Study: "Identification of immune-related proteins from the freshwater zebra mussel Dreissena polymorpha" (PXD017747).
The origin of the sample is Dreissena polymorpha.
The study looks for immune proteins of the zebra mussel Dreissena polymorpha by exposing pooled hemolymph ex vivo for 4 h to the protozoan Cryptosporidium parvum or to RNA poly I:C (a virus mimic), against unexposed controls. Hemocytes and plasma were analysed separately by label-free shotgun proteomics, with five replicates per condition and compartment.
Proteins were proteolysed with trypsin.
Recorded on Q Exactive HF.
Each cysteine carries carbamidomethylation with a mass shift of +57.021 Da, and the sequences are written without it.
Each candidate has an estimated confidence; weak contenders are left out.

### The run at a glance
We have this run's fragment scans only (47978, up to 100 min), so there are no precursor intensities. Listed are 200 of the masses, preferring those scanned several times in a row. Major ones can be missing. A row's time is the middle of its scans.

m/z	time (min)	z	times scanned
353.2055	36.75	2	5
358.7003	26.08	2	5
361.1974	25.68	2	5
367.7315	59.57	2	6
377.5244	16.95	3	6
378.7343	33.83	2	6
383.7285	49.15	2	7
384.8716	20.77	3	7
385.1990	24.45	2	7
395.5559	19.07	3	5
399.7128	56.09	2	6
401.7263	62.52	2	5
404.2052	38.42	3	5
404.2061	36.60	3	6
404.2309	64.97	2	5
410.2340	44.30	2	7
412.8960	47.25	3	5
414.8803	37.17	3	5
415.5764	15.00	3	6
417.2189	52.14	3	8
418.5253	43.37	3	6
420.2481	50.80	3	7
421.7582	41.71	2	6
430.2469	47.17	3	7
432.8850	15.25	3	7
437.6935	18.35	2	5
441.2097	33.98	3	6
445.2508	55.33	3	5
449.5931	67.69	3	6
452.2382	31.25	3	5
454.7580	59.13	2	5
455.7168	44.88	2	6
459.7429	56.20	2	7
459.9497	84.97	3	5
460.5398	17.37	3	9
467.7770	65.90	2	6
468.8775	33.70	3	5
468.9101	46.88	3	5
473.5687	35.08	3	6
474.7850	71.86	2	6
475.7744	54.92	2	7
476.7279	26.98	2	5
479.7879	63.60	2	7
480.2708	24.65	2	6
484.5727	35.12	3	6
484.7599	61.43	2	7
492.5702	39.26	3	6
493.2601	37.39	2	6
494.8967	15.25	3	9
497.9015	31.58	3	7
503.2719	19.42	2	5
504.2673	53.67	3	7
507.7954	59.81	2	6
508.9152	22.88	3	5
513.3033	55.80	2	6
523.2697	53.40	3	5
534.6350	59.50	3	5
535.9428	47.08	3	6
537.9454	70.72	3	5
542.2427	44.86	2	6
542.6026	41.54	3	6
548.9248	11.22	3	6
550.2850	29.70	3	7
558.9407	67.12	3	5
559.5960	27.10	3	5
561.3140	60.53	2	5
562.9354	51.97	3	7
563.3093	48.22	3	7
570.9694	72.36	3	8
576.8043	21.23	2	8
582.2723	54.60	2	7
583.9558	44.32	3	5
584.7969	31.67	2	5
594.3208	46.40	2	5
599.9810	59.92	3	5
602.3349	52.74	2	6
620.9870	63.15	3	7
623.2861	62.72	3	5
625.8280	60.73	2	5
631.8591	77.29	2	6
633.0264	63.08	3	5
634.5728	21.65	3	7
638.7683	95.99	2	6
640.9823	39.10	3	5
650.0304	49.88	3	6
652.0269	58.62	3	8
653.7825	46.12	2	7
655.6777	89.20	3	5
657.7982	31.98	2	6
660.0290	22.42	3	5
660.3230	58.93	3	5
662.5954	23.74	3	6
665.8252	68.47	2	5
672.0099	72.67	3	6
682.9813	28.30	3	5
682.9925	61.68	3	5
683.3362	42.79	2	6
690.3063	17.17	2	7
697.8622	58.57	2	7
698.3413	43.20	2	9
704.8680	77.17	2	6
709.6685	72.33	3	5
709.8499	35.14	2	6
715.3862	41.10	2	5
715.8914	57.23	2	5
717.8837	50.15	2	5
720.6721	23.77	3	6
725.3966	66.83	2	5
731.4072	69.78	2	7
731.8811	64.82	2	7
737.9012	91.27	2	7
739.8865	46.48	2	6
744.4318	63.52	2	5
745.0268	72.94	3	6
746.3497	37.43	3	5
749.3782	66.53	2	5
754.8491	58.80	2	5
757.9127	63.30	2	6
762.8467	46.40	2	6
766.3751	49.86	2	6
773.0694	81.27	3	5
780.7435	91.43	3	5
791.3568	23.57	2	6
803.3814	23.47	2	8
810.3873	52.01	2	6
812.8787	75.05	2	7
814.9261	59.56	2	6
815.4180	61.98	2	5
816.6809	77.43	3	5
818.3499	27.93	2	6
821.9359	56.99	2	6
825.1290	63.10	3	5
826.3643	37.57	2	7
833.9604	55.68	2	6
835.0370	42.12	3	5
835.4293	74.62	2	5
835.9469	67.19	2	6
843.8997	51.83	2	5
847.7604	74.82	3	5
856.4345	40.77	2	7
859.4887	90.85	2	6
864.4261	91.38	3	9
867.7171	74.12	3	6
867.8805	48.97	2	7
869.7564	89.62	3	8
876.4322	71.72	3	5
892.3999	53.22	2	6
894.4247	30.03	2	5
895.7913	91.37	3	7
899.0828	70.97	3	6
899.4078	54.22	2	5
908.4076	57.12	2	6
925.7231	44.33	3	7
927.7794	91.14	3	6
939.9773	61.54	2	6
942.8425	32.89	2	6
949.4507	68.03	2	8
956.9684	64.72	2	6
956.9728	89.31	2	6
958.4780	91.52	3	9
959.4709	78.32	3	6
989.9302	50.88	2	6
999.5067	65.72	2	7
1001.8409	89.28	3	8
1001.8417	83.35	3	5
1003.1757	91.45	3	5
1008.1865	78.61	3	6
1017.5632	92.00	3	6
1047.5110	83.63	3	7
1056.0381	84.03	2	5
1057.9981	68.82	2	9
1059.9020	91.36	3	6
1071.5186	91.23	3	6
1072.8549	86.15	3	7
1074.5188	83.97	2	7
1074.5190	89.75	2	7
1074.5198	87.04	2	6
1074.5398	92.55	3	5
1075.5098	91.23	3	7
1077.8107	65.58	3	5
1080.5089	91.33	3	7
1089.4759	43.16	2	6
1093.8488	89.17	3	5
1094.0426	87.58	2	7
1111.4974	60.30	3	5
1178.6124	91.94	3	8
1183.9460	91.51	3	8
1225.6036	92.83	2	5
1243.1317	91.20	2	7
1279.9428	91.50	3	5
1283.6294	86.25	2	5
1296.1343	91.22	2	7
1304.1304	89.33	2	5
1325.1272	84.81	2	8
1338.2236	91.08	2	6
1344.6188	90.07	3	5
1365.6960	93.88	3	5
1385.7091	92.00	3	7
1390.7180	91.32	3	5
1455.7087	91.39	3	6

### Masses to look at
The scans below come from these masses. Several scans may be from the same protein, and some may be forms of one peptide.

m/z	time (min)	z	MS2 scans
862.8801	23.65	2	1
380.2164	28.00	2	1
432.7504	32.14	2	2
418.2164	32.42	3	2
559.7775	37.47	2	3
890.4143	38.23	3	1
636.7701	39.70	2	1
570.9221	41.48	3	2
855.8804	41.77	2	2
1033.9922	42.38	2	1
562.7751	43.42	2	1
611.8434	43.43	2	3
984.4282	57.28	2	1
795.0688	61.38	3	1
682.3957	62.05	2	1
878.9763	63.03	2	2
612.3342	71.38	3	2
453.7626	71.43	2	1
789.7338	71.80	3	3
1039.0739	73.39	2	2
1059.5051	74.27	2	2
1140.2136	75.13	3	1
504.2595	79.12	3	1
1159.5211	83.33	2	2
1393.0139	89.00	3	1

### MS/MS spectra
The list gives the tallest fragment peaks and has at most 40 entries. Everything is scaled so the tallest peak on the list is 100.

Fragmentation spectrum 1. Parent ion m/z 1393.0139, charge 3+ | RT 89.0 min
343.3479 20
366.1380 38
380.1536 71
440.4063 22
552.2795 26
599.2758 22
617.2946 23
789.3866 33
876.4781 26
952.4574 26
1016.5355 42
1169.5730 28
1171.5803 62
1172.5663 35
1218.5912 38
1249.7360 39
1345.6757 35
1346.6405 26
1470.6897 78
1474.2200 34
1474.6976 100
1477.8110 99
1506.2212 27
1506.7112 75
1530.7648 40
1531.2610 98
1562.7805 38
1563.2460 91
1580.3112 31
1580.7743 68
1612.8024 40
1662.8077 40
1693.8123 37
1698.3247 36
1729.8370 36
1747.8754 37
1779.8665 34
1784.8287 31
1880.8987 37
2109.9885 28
Leading candidate: DFGPSLTAYVLATM[+15.9949]QECQDRTQSIQNSIQTSISALER as its M+2 isotope
Confidence in the match: 85%
Source protein: NTR domain-containing protein (DPMN_172131, A0A9D4E2J1)
Labelled peaks: 1531.2610 = y27-CH4SO²⁺ isotope, 1470.6897 = y25²⁺, 1506.7112 = y26²⁺ isotope, 1016.5355 = y18²⁺, 1530.7648 = y27-CH4SO²⁺, 1562.7805 = y27²⁺, 1693.8123 = y29²⁺, 1747.8754 = y31-CH4SO²⁺, 1779.8665 = y31²⁺, 1474.2200 = y26-CH4SO²⁺, 789.3866 = b8, 1506.2212 = y26²⁺, 876.4781 = y8, 952.4574 = b9, 1346.6405 = y23²⁺, 617.2946 = b6, 599.2758 = b6-H2O

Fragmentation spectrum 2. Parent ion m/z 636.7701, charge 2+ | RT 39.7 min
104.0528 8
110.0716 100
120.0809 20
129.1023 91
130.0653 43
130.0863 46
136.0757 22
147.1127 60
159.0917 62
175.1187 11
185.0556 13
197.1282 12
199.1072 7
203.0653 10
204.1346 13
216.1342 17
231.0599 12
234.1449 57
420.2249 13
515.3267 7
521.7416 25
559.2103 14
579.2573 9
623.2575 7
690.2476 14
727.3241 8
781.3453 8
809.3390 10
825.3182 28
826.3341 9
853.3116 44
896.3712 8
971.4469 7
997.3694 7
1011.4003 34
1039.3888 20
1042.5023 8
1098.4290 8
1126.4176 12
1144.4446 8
Leading candidate: DDGDRMYWSK
Confidence in the match: 99%
Source protein: NTR domain-containing protein (DPMN_172131, A0A9D4E2J1)
Labelled peaks: 129.1023 = y1-H2O, 159.0917 = Imm-W, 147.1127 = y1, 234.1449 = y2, 130.0863 = y1-NH3, 853.3116 = b7, 1011.4003 = a8, 825.3182 = a7, 521.7416 = y8²⁺, 136.0757 = Imm-Y, 1039.3888 = b8, 216.1342 = y2-H2O, 559.2103 = b5, 690.2476 = b6, 420.2249 = y3, 1126.4176 = b9, 231.0599 = b2, 203.0653 = a2, 579.2573 = y9²⁺, 1098.4290 = a9, 104.0528 = Imm-M

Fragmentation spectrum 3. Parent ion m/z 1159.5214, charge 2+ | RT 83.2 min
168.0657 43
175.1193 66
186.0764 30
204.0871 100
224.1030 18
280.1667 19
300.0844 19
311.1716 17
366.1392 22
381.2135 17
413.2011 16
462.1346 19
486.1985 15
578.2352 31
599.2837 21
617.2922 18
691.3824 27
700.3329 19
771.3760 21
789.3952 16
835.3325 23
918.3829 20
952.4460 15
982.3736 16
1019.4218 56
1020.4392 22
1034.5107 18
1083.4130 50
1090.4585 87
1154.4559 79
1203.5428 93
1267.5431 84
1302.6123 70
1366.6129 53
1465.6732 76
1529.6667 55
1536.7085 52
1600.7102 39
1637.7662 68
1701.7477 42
Leading candidate: DFGPSLTAYVLATM[+15.9949]QECQDR
Confidence in the match: 99%
Source protein: NTR domain-containing protein (DPMN_172131, A0A9D4E2J1)
Labelled peaks: 1203.5428 = y10-CH4SO, 1090.4585 = y9-CH4SO, 1267.5431 = y10, 1154.4559 = y9, 1465.6732 = y12-CH4SO, 1302.6123 = y11-CH4SO, 1637.7662 = y14-CH4SO, 175.1193 = y1, 1019.4218 = y8-CH4SO, 1529.6667 = y12, 1366.6129 = y11, 1536.7085 = y13-CH4SO, 1083.4130 = y8, 1701.7477 = y14, 1600.7102 = y13, 578.2352 = y4, 835.3325 = y6, 771.3760 = b8-H2O, 599.2837 = b6-H2O, 700.3329 = b7-H2O, 617.2922 = b6, 982.3736 = y7, 486.1985 = b5-H2O, 952.4460 = b9

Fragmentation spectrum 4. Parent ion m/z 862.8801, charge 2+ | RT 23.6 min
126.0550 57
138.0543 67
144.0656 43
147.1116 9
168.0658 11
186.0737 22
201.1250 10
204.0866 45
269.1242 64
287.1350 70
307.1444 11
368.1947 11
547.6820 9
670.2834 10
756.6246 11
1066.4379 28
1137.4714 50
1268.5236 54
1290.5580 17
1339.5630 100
Leading candidate: ANTVAMACERGEQCK
Confidence in the match: 99%
Source protein: NTR domain-containing protein (DPMN_172131, A0A9D4E2J1)
Labelled peaks: 1339.5630 = y11, 287.1350 = b3, 269.1242 = b3-H2O, 1268.5236 = y10, 1137.4714 = y9, 1066.4379 = y8, 1290.5580 = b12, 307.1444 = y2, 368.1947 = b4-H2O, 201.1250 = internal-TV, 670.2834 = y11²⁺, 147.1116 = y1

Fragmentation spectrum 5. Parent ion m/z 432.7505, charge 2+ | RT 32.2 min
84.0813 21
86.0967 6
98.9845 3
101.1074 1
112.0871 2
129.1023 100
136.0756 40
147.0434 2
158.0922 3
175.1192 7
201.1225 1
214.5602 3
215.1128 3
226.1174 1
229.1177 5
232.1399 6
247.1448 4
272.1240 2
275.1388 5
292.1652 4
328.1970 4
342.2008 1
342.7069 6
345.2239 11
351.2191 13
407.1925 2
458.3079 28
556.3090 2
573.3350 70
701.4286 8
Leading candidate: YKDLLGR
Confidence in the match: 99%
Source protein: NTR domain-containing protein (DPMN_172131, A0A9D4E2J1)
Labelled peaks: 573.3350 = y5, 136.0756 = Imm-Y, 458.3079 = y4, 84.0813 = Imm-K-NH3, 351.2191 = y6²⁺, 345.2239 = y3, 701.4286 = y6, 175.1192 = y1, 232.1399 = y2, 86.0967 = Imm-L/I, 342.7069 = y6-NH3²⁺, 229.1177 = internal-DL, 275.1388 = b2-NH3, 292.1652 = b2, 328.1970 = y3-NH3, 158.0922 = y1-NH3, 215.1128 = y2-NH3, 556.3090 = y5-NH3, 407.1925 = b3, 112.0871 = Imm-R-NH3, 342.2008 = internal-DLL, 101.1074 = Imm-K, 201.1225 = internal-DL-CO

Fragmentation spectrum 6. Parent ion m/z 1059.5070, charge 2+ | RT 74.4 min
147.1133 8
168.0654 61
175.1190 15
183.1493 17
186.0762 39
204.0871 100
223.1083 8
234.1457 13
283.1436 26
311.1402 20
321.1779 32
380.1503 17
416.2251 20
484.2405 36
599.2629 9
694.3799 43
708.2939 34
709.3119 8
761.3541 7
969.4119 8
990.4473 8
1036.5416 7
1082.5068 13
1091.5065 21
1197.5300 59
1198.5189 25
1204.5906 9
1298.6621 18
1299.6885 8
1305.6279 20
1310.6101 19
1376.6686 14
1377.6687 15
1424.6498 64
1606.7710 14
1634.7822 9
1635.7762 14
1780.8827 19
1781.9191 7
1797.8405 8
Leading candidate: TRDGYDNFIDLNPIYSSK
Confidence in the match: 99%
Source protein: NTR domain-containing protein (DPMN_172131, A0A9D4E2J1)
Labelled peaks: 1424.6498 = b12, 1197.5300 = b10, 694.3799 = y6, 484.2405 = y4, 708.2939 = b6, 321.1779 = y3, 1310.6101 = b11, 1635.7762 = b14 isotope, 234.1457 = y2, 1082.5068 = b9, 1634.7822 = b14, 599.2629 = b10²⁺, 969.4119 = b8, 1797.8405 = b15, 147.1133 = y1, 761.3541 = b13²⁺, 1036.5416 = y9

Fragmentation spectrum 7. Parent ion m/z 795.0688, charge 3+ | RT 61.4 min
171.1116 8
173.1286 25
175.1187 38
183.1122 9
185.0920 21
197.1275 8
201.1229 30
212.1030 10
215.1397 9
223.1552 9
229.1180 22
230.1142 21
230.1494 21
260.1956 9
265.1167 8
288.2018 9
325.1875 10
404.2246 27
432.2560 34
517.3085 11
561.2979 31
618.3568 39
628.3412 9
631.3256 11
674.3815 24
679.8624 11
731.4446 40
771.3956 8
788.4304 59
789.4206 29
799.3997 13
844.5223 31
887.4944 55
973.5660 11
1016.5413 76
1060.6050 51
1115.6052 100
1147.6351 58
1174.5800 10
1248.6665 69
Leading candidate: TKSPSYEAGM[+15.9949]SIVEVNLETGVR
Confidence in the match: 90%
Source protein: NTR domain-containing protein (DPMN_172131, A0A9D4E2J1)
Labelled peaks: 1115.6052 = y10, 1016.5413 = y9, 788.4304 = y7, 887.4944 = y8, 175.1187 = y1, 432.2560 = y4, 561.2979 = y5, 201.1229 = internal-SI, 173.1286 = internal-SI-CO, 674.3815 = y6, 229.1180 = internal-VE, 185.0920 = internal-SP, 230.1494 = b2, 183.1122 = internal-SI-H2O, 771.3956 = y7-NH3

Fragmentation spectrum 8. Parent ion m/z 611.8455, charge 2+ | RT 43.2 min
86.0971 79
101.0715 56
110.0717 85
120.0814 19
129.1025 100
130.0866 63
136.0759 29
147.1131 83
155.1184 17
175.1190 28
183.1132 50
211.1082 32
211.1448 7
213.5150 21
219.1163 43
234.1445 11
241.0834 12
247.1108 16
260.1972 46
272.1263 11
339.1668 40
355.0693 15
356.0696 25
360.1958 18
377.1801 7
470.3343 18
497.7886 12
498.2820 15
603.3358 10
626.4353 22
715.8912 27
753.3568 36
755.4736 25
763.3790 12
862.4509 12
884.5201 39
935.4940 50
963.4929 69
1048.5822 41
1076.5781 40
Leading candidate: [-17.0265]-QVQEERPILK
Confidence in the match: 99%
Source protein: NTR domain-containing protein (DPMN_172131, A0A9D4E2J1)
Labelled peaks: 129.1025 = y1-H2O, 147.1131 = y1, 86.0971 = Imm-L/I, 963.4929 = b8, 130.0866 = y1-NH3, 101.0715 = Imm-Q, 935.4940 = a8, 183.1132 = a2, 260.1972 = y2, 1048.5822 = a9, 339.1668 = b3, 1076.5781 = b9, 884.5201 = y7, 753.3568 = b6, 211.1082 = b2, 755.4736 = y6, 626.4353 = y5, 470.3343 = y4, 498.2820 = y8-NH3²⁺, 497.7886 = y8-H2O²⁺, 603.3358 = precursor-NH3²⁺, 377.1801 = b6²⁺, 211.1448 = internal-PI

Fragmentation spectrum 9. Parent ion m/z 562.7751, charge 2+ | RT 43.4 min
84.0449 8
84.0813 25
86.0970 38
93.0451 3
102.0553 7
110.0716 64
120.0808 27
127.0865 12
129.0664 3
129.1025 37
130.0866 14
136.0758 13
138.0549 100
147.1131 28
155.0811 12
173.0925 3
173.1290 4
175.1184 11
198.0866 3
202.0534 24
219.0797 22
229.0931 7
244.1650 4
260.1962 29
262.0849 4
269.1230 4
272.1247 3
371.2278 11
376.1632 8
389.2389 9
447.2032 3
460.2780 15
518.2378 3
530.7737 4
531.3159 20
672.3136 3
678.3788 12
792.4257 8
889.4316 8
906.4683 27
Leading candidate: AM[+15.9949]NNFAAELK
Confidence in the match: 99%
Source protein: NTR domain-containing protein (DPMN_172131, A0A9D4E2J1)
Labelled peaks: 86.0970 = Imm-L/I, 129.1025 = y1-H2O, 260.1962 = y2, 147.1131 = y1, 120.0808 = Imm-F, 906.4683 = y8, 84.0813 = Imm-K-NH3, 219.0797 = b2, 531.3159 = y5, 460.2780 = y4, 130.0866 = y1-NH3, 678.3788 = y6, 155.0811 = b2-CH4SO, 371.2278 = y3-H2O, 389.2389 = y3, 376.1632 = internal-NNF, 889.4316 = y8-NH3, 84.0449 = Imm-E-H2O, 792.4257 = y7, 102.0553 = Imm-E, 229.0931 = internal-NN, 262.0849 = internal-M[+15.9949]N, 530.7737 = precursor-CH4SO²⁺, 269.1230 = b3-CH4SO, 272.1247 = internal-AAE, 672.3136 = b7-CH4SO

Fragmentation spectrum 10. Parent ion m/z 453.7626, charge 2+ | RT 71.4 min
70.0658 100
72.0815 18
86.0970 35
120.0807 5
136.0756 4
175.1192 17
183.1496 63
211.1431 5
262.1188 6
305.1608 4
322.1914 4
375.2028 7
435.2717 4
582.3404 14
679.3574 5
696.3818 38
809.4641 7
Leading candidate: PINFIFR
Confidence in the match: 99%
Source protein: NTR domain-containing protein (DPMN_172131, A0A9D4E2J1)
Labelled peaks: 70.0658 = Imm-P, 183.1496 = a2, 696.3818 = y5, 86.0970 = Imm-L/I, 175.1192 = y1, 582.3404 = y4, 809.4641 = y6, 375.2028 = internal-INF, 262.1188 = internal-NF, 211.1431 = b2, 120.0807 = Imm-F, 679.3574 = y5-NH3, 305.1608 = y2-NH3, 435.2717 = y3, 322.1914 = y2

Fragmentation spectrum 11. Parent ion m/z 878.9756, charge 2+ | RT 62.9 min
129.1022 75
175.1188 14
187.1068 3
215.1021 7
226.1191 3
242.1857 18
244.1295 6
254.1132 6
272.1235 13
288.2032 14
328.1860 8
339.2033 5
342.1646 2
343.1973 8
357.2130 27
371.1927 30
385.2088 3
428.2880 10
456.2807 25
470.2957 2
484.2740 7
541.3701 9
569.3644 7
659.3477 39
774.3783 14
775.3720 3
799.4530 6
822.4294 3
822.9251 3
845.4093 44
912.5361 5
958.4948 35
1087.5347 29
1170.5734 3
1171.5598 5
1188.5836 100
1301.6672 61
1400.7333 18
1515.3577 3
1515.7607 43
Leading candidate: IKDVITEIADNQEIR
Confidence in the match: 99%
Source protein: NTR domain-containing protein (DPMN_172131, A0A9D4E2J1)
Labelled peaks: 1188.5836 = y10, 1301.6672 = y11, 845.4093 = y7, 1515.7607 = y13, 659.3477 = y5, 958.4948 = y8, 371.1927 = internal-QEI, 1087.5347 = y9, 357.2130 = b3, 456.2807 = b4, 242.1857 = b2, 1400.7333 = y12, 175.1188 = y1, 288.2032 = y2, 774.3783 = y6, 428.2880 = a4, 541.3701 = a5, 343.1973 = internal-KDV, 328.1860 = internal-DVI, 215.1021 = internal-DV, 569.3644 = b5, 799.4530 = b7, 244.1295 = internal-KD, 912.5361 = b8, 1171.5598 = y10-NH3, 339.2033 = b3-H2O, 822.9251 = y14²⁺ isotope, 187.1068 = internal-DV-CO, 1170.5734 = y10-H2O, 822.4294 = y14²⁺

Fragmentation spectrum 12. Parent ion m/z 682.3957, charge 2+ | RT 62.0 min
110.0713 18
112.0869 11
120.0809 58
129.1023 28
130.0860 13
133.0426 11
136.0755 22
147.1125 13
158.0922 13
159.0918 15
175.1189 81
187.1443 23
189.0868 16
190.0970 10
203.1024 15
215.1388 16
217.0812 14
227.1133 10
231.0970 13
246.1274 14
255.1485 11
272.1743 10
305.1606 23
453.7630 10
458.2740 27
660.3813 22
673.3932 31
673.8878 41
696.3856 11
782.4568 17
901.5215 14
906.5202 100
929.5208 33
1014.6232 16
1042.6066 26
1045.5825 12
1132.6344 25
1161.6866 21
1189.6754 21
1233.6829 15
Leading candidate: ITSRPINFIFR
Confidence in the match: 99%
Source protein: NTR domain-containing protein (DPMN_172131, A0A9D4E2J1)
Labelled peaks: 906.5202 = y7, 175.1189 = y1, 120.0809 = Imm-F, 673.8878 = precursor-NH3²⁺, 929.5208 = b8, 673.3932 = precursor-H2O²⁺, 458.2740 = b4, 1042.6066 = b9, 1132.6344 = y9-NH3, 187.1443 = a2, 305.1606 = y2-NH3, 1161.6866 = a10, 1189.6754 = b10, 782.4568 = b7, 189.0868 = internal-TS, 215.1388 = b2, 1233.6829 = y10-NH3, 901.5215 = a8, 158.0922 = y1-NH3, 1045.5825 = y8-NH3, 696.3856 = y5, 112.0869 = Imm-R-NH3, 453.7630 = y7²⁺

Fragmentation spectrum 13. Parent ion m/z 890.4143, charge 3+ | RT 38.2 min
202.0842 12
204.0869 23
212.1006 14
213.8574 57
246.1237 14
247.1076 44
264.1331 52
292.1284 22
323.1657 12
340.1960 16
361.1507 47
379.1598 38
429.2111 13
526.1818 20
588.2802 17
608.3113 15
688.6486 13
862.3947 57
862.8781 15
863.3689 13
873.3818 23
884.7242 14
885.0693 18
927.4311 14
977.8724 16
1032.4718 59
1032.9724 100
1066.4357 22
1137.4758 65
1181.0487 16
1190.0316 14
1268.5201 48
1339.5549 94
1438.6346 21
Relative to scan 4, this peptide measures about 944.48 Da heavier. Shared peaks include scan 4's y8, y9, y10 and y11.
Leading candidate: QYSINPNKANTVAMACERGEQCK
Confidence in the match: 90%
Source protein: NTR domain-containing protein (DPMN_172131, A0A9D4E2J1)
Labelled peaks: 1032.9724 = y18²⁺ isotope, 1339.5549 = y11, 1137.4758 = y9, 1032.4718 = y18²⁺, 264.1331 = a2, 1268.5201 = y10, 361.1507 = b3-H2O, 379.1598 = b3, 292.1284 = b2, 1066.4357 = y8, 588.2802 = b5-H2O, 340.1960 = internal-PNK, 1181.0487 = y21-NH3²⁺, 862.8781 = y15²⁺, 212.1006 = internal-NP

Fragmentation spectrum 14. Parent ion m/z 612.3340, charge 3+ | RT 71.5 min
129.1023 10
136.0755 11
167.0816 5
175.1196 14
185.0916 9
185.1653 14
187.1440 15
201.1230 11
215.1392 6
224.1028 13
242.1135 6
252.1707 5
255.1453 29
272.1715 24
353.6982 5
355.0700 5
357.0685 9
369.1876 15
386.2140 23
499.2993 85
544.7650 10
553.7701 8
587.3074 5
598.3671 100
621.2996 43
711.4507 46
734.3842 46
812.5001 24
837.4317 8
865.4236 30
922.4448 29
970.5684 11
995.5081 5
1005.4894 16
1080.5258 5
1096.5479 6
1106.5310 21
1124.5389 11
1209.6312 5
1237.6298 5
Leading candidate: SVRYDLMGTTLVINPR
Confidence in the match: 99%
Source protein: NTR domain-containing protein (DPMN_172131, A0A9D4E2J1)
Labelled peaks: 598.3671 = y5, 499.2993 = y4, 734.3842 = b6, 711.4507 = y6, 621.2996 = b5, 865.4236 = b7, 255.1453 = y2-NH3, 922.4448 = b8, 812.5001 = y7, 272.1715 = y2, 386.2140 = y3, 1106.5310 = b10-H2O, 1005.4894 = b9-H2O, 187.1440 = internal-TL-CO, 369.1876 = y3-NH3, 175.1196 = y1, 136.0755 = Imm-Y, 970.5684 = y9, 1124.5389 = b10, 837.4317 = a7, 553.7701 = b10-H2O²⁺, 215.1392 = internal-TL, 1096.5479 = a10, 1237.6298 = b11, 1209.6312 = a11

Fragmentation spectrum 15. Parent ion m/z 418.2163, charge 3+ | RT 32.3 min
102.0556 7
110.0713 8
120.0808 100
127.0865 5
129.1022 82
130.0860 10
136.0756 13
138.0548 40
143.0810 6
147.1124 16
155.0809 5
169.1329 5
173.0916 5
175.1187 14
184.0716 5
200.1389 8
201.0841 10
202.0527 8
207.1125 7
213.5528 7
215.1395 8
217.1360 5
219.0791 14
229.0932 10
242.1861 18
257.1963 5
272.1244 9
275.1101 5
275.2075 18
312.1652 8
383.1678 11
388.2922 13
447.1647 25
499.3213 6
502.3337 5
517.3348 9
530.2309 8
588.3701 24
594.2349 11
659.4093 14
Relative to scan 9, the neutral mass is about 128.09 Da heavier. The peaks in common include scan 9's b2 and y1. Moved by the same mass: scan 9's y2 to 388.2922 (y3 here), y3 to 517.3348 (y4 here), y4 to 588.3701 (y5 here), y5 to 659.4093 (y6 here).
Leading candidate: AM[+15.9949]NNFAAELKK
Confidence in the match: 99%
Source protein: NTR domain-containing protein (DPMN_172131, A0A9D4E2J1)
Labelled peaks: 120.0808 = Imm-F, 129.1022 = y1-H2O, 447.1647 = b4, 588.3701 = y5, 242.1861 = internal-LK, 275.2075 = y2, 147.1124 = y1, 219.0791 = b2, 659.4093 = y6, 388.2922 = y3, 594.2349 = b5, 383.1678 = b4-CH4SO, 229.0932 = internal-NN, 130.0860 = y1-NH3, 517.3348 = y4, 272.1244 = internal-AAE, 102.0556 = Imm-E, 143.0810 = internal-AA, 499.3213 = y4-H2O, 155.0809 = b2-CH4SO, 257.1963 = y2-H2O

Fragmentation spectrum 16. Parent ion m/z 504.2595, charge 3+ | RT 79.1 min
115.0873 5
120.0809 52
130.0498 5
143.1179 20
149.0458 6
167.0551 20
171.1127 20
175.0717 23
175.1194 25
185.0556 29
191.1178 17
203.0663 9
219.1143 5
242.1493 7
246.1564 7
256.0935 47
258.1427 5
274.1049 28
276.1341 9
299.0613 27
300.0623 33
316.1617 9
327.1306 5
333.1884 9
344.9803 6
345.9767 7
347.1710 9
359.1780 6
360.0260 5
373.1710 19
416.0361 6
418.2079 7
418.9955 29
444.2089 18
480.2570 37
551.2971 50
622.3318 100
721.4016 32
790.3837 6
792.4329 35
Leading candidate: DSAVAFQAVAAFSAR
Confidence in the match: 99%
Source protein: NTR domain-containing protein (DPMN_172131, A0A9D4E2J1)
Labelled peaks: 622.3318 = y6, 120.0809 = Imm-F, 551.2971 = y5, 256.0935 = b3-H2O, 480.2570 = y4, 792.4329 = y8, 721.4016 = y7, 185.0556 = b2-H2O, 274.1049 = b3, 175.1194 = y1, 175.0717 = a2, 171.1127 = internal-AV, 143.1179 = internal-AV-CO, 373.1710 = b4, 444.2089 = b5, 191.1178 = internal-AF-CO, 347.1710 = internal-AFQ, 276.1341 = internal-FQ, 316.1617 = y3-NH3, 203.0663 = b2, 333.1884 = y3, 418.2079 = internal-AFQA, 242.1493 = internal-AVA, 246.1564 = y2, 219.1143 = internal-AF

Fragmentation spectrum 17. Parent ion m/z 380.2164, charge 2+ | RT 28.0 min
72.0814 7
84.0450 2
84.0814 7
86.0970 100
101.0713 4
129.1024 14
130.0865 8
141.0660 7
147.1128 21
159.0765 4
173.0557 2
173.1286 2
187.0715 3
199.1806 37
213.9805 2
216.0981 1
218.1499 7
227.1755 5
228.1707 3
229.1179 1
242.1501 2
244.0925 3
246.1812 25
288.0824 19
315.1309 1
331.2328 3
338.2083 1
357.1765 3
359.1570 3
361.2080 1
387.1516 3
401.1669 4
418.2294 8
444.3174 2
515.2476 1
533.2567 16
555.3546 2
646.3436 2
Leading candidate: LIDGDVK
Confidence in the match: 98%
Source protein: NTR domain-containing protein (DPMN_172131, A0A9D4E2J1)
Labelled peaks: 86.0970 = Imm-L/I, 199.1806 = a2, 246.1812 = y2, 147.1128 = y1, 288.0824 = internal-DGD, 533.2567 = y5, 129.1024 = y1-H2O, 130.0865 = y1-NH3, 418.2294 = y4, 84.0814 = Imm-K-NH3, 72.0814 = Imm-V, 227.1755 = b2, 401.1669 = internal-IDGD, 228.1707 = y2-H2O, 387.1516 = internal-DGDV, 646.3436 = y6, 173.0557 = internal-DG, 229.1179 = internal-ID, 361.2080 = y3, 515.2476 = y5-H2O

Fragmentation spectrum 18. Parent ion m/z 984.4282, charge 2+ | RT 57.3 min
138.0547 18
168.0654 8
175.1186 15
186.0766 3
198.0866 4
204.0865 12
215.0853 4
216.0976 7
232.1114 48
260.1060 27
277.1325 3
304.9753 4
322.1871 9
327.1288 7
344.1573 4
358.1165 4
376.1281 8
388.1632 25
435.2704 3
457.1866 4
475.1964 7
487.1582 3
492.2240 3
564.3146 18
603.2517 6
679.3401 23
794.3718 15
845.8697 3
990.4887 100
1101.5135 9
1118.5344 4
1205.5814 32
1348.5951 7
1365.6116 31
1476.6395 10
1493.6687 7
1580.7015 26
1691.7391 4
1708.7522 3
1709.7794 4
Leading candidate: CVQSQCSQPVDDELFR
Confidence in the match: 90%
Source protein: NTR domain-containing protein (DPMN_172131, A0A9D4E2J1)
Labelled peaks: 990.4887 = y8, 232.1114 = a2, 1205.5814 = y10, 1365.6116 = y11, 260.1060 = b2, 1580.7015 = y13, 388.1632 = b3, 679.3401 = y5, 564.3146 = y4, 794.3718 = y6, 175.1186 = y1, 1476.6395 = y12-NH3, 1101.5135 = y9-NH3, 322.1871 = y2, 376.1281 = internal-SQC, 1493.6687 = y12, 475.1964 = b4, 1348.5951 = y11-NH3, 216.0976 = internal-QS, 603.2517 = b5, 358.1165 = internal-SQC-H2O, 1691.7391 = y14-NH3, 457.1866 = b4-H2O, 344.1573 = internal-QSQ, 198.0866 = internal-QS-H2O, 845.8697 = y14-H2O²⁺, 435.2704 = y3, 1708.7522 = y14

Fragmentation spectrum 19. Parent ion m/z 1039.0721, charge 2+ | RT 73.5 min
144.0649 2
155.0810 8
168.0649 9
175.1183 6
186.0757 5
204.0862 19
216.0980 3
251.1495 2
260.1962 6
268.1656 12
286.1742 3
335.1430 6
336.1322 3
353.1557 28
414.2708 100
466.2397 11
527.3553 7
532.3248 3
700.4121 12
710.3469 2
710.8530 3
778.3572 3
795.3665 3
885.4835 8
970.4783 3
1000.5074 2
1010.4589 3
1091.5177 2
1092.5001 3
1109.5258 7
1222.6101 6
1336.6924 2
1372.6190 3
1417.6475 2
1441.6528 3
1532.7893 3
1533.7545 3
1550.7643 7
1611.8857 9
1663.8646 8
Leading candidate: TNHLSNQNTVLNTLIPGLK
Confidence in the match: 99%
Source protein: NTR domain-containing protein (DPMN_172131, A0A9D4E2J1)
Labelled peaks: 414.2708 = y4, 353.1557 = b3, 268.1656 = internal-IPG, 466.2397 = b4, 1611.8857 = y15, 1663.8646 = b15, 155.0810 = internal-PG, 527.3553 = y5, 1109.5258 = b10, 1550.7643 = b14, 1222.6101 = b11, 260.1962 = y2, 335.1430 = b3-H2O, 710.8530 = b13-NH3²⁺, 778.3572 = b7-NH3, 1010.4589 = b9, 795.3665 = b7, 1092.5001 = b10-NH3, 336.1322 = b3-NH3, 1533.7545 = b14-NH3, 216.0980 = b2, 1532.7893 = b14-H2O, 710.3469 = b13-H2O²⁺, 1091.5177 = b10-H2O, 251.1495 = internal-HL

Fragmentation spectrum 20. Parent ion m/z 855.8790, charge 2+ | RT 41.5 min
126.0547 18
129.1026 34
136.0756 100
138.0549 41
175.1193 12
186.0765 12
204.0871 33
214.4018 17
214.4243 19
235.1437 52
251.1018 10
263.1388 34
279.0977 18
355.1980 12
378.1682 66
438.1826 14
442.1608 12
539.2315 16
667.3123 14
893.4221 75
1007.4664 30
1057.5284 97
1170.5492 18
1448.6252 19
Leading candidate: VYDYYNPEKTCMK
Confidence in the match: 99%
Source protein: NTR domain-containing protein (DPMN_172131, A0A9D4E2J1)
Labelled peaks: 136.0756 = Imm-Y, 893.4221 = y7, 378.1682 = b3, 235.1437 = a2, 129.1026 = y1-H2O, 263.1388 = b2, 1007.4664 = y8, 1448.6252 = y11, 1170.5492 = y9, 279.0977 = internal-YD, 539.2315 = y4, 438.1826 = y3, 667.3123 = y10²⁺, 442.1608 = internal-YDY, 355.1980 = internal-PEK, 251.1018 = internal-YD-CO

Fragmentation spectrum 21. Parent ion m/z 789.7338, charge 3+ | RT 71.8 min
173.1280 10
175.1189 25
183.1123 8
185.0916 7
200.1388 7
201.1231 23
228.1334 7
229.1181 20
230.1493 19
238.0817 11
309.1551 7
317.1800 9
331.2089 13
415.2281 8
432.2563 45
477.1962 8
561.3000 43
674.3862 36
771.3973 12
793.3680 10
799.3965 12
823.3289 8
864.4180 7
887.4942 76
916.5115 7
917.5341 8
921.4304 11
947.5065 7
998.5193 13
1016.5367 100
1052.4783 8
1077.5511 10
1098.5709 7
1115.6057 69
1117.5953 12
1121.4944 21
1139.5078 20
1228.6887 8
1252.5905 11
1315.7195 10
Compared with scan 7, this peptide measures about 16.01 Da lighter. The peaks in common include that scan's b2, y1, y4, y5, y6, y8, y9 and y10.
Leading candidate: TKSPSYEAGMSIVEVNLETGVR
Confidence in the match: 99%
Source protein: NTR domain-containing protein (DPMN_172131, A0A9D4E2J1)
Labelled peaks: 1016.5367 = y9, 887.4942 = y8, 1115.6057 = y10, 432.2563 = y4, 561.3000 = y5, 674.3862 = y6, 175.1189 = y1, 201.1231 = internal-SI, 1121.4944 = b11-H2O, 229.1181 = internal-VE, 1139.5078 = b11, 230.1493 = b2, 998.5193 = y9-H2O, 331.2089 = y3, 771.3973 = y7-NH3, 1252.5905 = b12, 921.4304 = b9, 1315.7195 = y12, 173.1280 = internal-SI-CO, 793.3680 = b7, 317.1800 = b3, 477.1962 = internal-PSYE, 1052.4783 = b10, 415.2281 = y4-NH3, 183.1123 = internal-SI-H2O, 1228.6887 = y11, 200.1388 = internal-NL-CO, 228.1334 = internal-NL, 1098.5709 = y10-NH3, 864.4180 = b8, 185.0916 = internal-SP

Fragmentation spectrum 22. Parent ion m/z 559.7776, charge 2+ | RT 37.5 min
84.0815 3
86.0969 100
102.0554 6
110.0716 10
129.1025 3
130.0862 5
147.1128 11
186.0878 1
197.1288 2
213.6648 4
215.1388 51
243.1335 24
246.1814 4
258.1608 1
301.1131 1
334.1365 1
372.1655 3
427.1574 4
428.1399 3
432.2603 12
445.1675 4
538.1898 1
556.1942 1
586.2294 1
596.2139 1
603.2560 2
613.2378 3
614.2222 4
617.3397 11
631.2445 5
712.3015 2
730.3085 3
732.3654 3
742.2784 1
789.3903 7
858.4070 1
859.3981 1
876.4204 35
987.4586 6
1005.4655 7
Leading candidate: IESGDGQWVK
Confidence in the match: 99%
Source protein: NTR domain-containing protein (DPMN_172131, A0A9D4E2J1)
Labelled peaks: 86.0969 = Imm-L/I, 215.1388 = a2, 876.4204 = y8, 243.1335 = b2, 432.2603 = y3, 617.3397 = y5, 147.1128 = y1, 1005.4655 = y9, 789.3903 = y7, 102.0554 = Imm-E, 987.4586 = y9-H2O, 130.0862 = y1-NH3, 246.1814 = y2, 129.1025 = y1-H2O, 732.3654 = y6, 84.0815 = Imm-K-NH3, 372.1655 = internal-GQW, 301.1131 = internal-DGQ, 859.3981 = y8-NH3, 186.0878 = internal-GQ, 858.4070 = y8-H2O

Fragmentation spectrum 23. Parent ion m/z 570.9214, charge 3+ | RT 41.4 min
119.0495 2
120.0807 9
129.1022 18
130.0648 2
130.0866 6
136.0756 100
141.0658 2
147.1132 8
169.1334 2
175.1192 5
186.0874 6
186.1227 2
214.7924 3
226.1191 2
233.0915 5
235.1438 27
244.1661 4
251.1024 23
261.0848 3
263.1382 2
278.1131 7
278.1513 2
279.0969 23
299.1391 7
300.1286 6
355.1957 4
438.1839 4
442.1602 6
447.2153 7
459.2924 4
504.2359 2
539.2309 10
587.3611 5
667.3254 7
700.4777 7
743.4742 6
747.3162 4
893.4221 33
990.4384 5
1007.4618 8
The same neutral mass as scan 20, in a different charge state and at about the same time. Recurring here: that scan's b2, y3, y4, y7 and y8.
Leading candidate: VYDYYNPEKTCMK
Confidence in the match: 99%
Source protein: NTR domain-containing protein (DPMN_172131, A0A9D4E2J1)
Labelled peaks: 136.0756 = Imm-Y, 893.4221 = y7, 235.1438 = a2, 279.0969 = internal-YD, 251.1024 = internal-YD-CO, 129.1022 = y1-H2O, 539.2309 = y4, 147.1132 = y1, 1007.4618 = y8, 447.2153 = y7²⁺, 667.3254 = y5, 278.1131 = internal-YN, 130.0866 = y1-NH3, 442.1602 = internal-YDY, 990.4384 = y8-NH3, 747.3162 = internal-PEKTCM, 438.1839 = y3, 355.1957 = internal-PEK, 278.1513 = y2, 263.1382 = b2, 504.2359 = y8²⁺

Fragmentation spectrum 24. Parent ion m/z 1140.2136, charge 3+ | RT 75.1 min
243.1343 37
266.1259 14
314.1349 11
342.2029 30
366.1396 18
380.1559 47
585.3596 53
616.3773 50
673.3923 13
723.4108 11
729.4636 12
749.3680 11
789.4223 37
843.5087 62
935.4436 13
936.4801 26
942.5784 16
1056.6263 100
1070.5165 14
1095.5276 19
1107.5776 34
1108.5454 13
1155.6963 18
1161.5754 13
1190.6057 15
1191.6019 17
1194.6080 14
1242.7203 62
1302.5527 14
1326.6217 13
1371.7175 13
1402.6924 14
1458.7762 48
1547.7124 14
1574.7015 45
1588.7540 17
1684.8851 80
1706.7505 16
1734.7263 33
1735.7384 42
Leading candidate: LIDPQRPCDVCGYCPESESVNVNISLLQR
Confidence in the match: 99%
Source protein: NTR domain-containing protein (DPMN_172131, A0A9D4E2J1)
Labelled peaks: 1056.6263 = y9, 1684.8851 = y15, 843.5087 = y7, 1242.7203 = y11, 616.3773 = y5, 1458.7762 = y13, 1574.7015 = b13, 1735.7384 = b14 isotope, 1734.7263 = b14, 342.2029 = b3, 1095.5276 = b9, 1155.6963 = y10, 1706.7505 = a14, 942.5784 = y8, 1194.6080 = b10, 729.4636 = y6, 314.1349 = internal-PES, 723.4108 = b6

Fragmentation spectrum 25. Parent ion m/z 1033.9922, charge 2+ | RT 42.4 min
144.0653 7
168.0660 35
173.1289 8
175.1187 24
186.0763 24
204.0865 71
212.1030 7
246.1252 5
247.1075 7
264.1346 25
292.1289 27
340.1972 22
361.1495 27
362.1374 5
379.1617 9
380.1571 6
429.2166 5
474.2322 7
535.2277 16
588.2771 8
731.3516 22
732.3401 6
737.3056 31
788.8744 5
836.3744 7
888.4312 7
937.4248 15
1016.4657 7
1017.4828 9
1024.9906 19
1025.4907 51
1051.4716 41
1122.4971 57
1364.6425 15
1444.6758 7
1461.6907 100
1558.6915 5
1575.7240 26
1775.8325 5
Relative to scan 13, this peptide measures about 602.25 Da lighter. Shared peaks include that scan's b2 and b3. Moved by the same mass, divided by the ion's charge: scan 13's y9 to 535.2277 (y4 here), y11 to 737.3056 (y6 here), y18²⁺ to 731.3516 (y13²⁺ here).
Leading candidate: QYSINPNKANTVAMACER
Confidence in the match: 99%
Source protein: NTR domain-containing protein (DPMN_172131, A0A9D4E2J1)
Labelled peaks: 1461.6907 = y13, 1122.4971 = y10, 1025.4907 = precursor-NH3²⁺, 1051.4716 = y9, 737.3056 = y6, 292.1289 = b2, 361.1495 = b3-H2O, 1575.7240 = y14, 264.1346 = a2, 175.1187 = y1, 731.3516 = y13²⁺, 340.1972 = internal-PNK, 1024.9906 = precursor-H2O²⁺, 535.2277 = y4, 1364.6425 = y12, 937.4248 = y8, 379.1617 = b3, 588.2771 = b5-H2O, 474.2322 = b4-H2O, 836.3744 = y7, 212.1030 = internal-NP, 1444.6758 = y13-NH3, 888.4312 = y16²⁺, 1558.6915 = y14-NH3, 1775.8325 = y16, 362.1374 = b3-NH3

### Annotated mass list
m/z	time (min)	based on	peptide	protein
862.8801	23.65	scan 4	ANTVAMACERGEQCK	NTR domain-containing protein (A0A9D4E2J1)
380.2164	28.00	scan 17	LIDGDVK	NTR domain-containing protein (A0A9D4E2J1)
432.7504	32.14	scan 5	YKDLLGR	NTR domain-containing protein (A0A9D4E2J1)
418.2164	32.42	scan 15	AM[+15.9949]NNFAAELKK	NTR domain-containing protein (A0A9D4E2J1)
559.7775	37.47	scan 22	IESGDGQWVK	NTR domain-containing protein (A0A9D4E2J1)
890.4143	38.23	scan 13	QYSINPNKANTVAMACERGEQCK	NTR domain-containing protein (A0A9D4E2J1)
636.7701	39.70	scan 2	DDGDRMYWSK	NTR domain-containing protein (A0A9D4E2J1)
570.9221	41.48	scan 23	VYDYYNPEKTCMK	NTR domain-containing protein (A0A9D4E2J1)
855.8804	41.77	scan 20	VYDYYNPEKTCMK	NTR domain-containing protein (A0A9D4E2J1)
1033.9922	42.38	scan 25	QYSINPNKANTVAMACER	NTR domain-containing protein (A0A9D4E2J1)
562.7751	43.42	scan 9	AM[+15.9949]NNFAAELK	NTR domain-containing protein (A0A9D4E2J1)
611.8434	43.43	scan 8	[-17.0265]-QVQEERPILK	NTR domain-containing protein (A0A9D4E2J1)
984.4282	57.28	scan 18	CVQSQCSQPVDDELFR	NTR domain-containing protein (A0A9D4E2J1)
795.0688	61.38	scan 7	TKSPSYEAGM[+15.9949]SIVEVNLETGVR	NTR domain-containing protein (A0A9D4E2J1)
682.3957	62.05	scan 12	ITSRPINFIFR	NTR domain-containing protein (A0A9D4E2J1)
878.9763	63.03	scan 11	IKDVITEIADNQEIR	NTR domain-containing protein (A0A9D4E2J1)
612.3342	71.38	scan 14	SVRYDLMGTTLVINPR	NTR domain-containing protein (A0A9D4E2J1)
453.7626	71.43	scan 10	PINFIFR	NTR domain-containing protein (A0A9D4E2J1)
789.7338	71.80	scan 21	TKSPSYEAGMSIVEVNLETGVR	NTR domain-containing protein (A0A9D4E2J1)
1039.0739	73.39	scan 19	TNHLSNQNTVLNTLIPGLK	NTR domain-containing protein (A0A9D4E2J1)
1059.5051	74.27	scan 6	TRDGYDNFIDLNPIYSSK	NTR domain-containing protein (A0A9D4E2J1)
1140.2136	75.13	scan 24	LIDPQRPCDVCGYCPESESVNVNISLLQR	NTR domain-containing protein (A0A9D4E2J1)
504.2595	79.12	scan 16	DSAVAFQAVAAFSAR	NTR domain-containing protein (A0A9D4E2J1)
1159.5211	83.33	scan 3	DFGPSLTAYVLATM[+15.9949]QECQDR	NTR domain-containing protein (A0A9D4E2J1)
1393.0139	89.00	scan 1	DFGPSLTAYVLATM[+15.9949]QECQDRTQSIQNSIQTSISALER as its M+2 isotope	NTR domain-containing protein (A0A9D4E2J1)

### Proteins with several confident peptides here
- Scans 1, 2, 3, 4, 5, 6, 7, 8, 9, 10, 11, 12, 13, 14, 15, 16, 17, 18, 19, 20, 21, 22, 23, 24 and 25: 23 peptides of NTR domain-containing protein (DPMN_172131, A0A9D4E2J1). These scans cover residues 1141-1195, 1236-1245, 1296-1310, 1322-1350, 1394-1437, 1442-1451, 1459-1480, 1516-1526, 1545-1596 and 1701-1741 of its 1747 residues.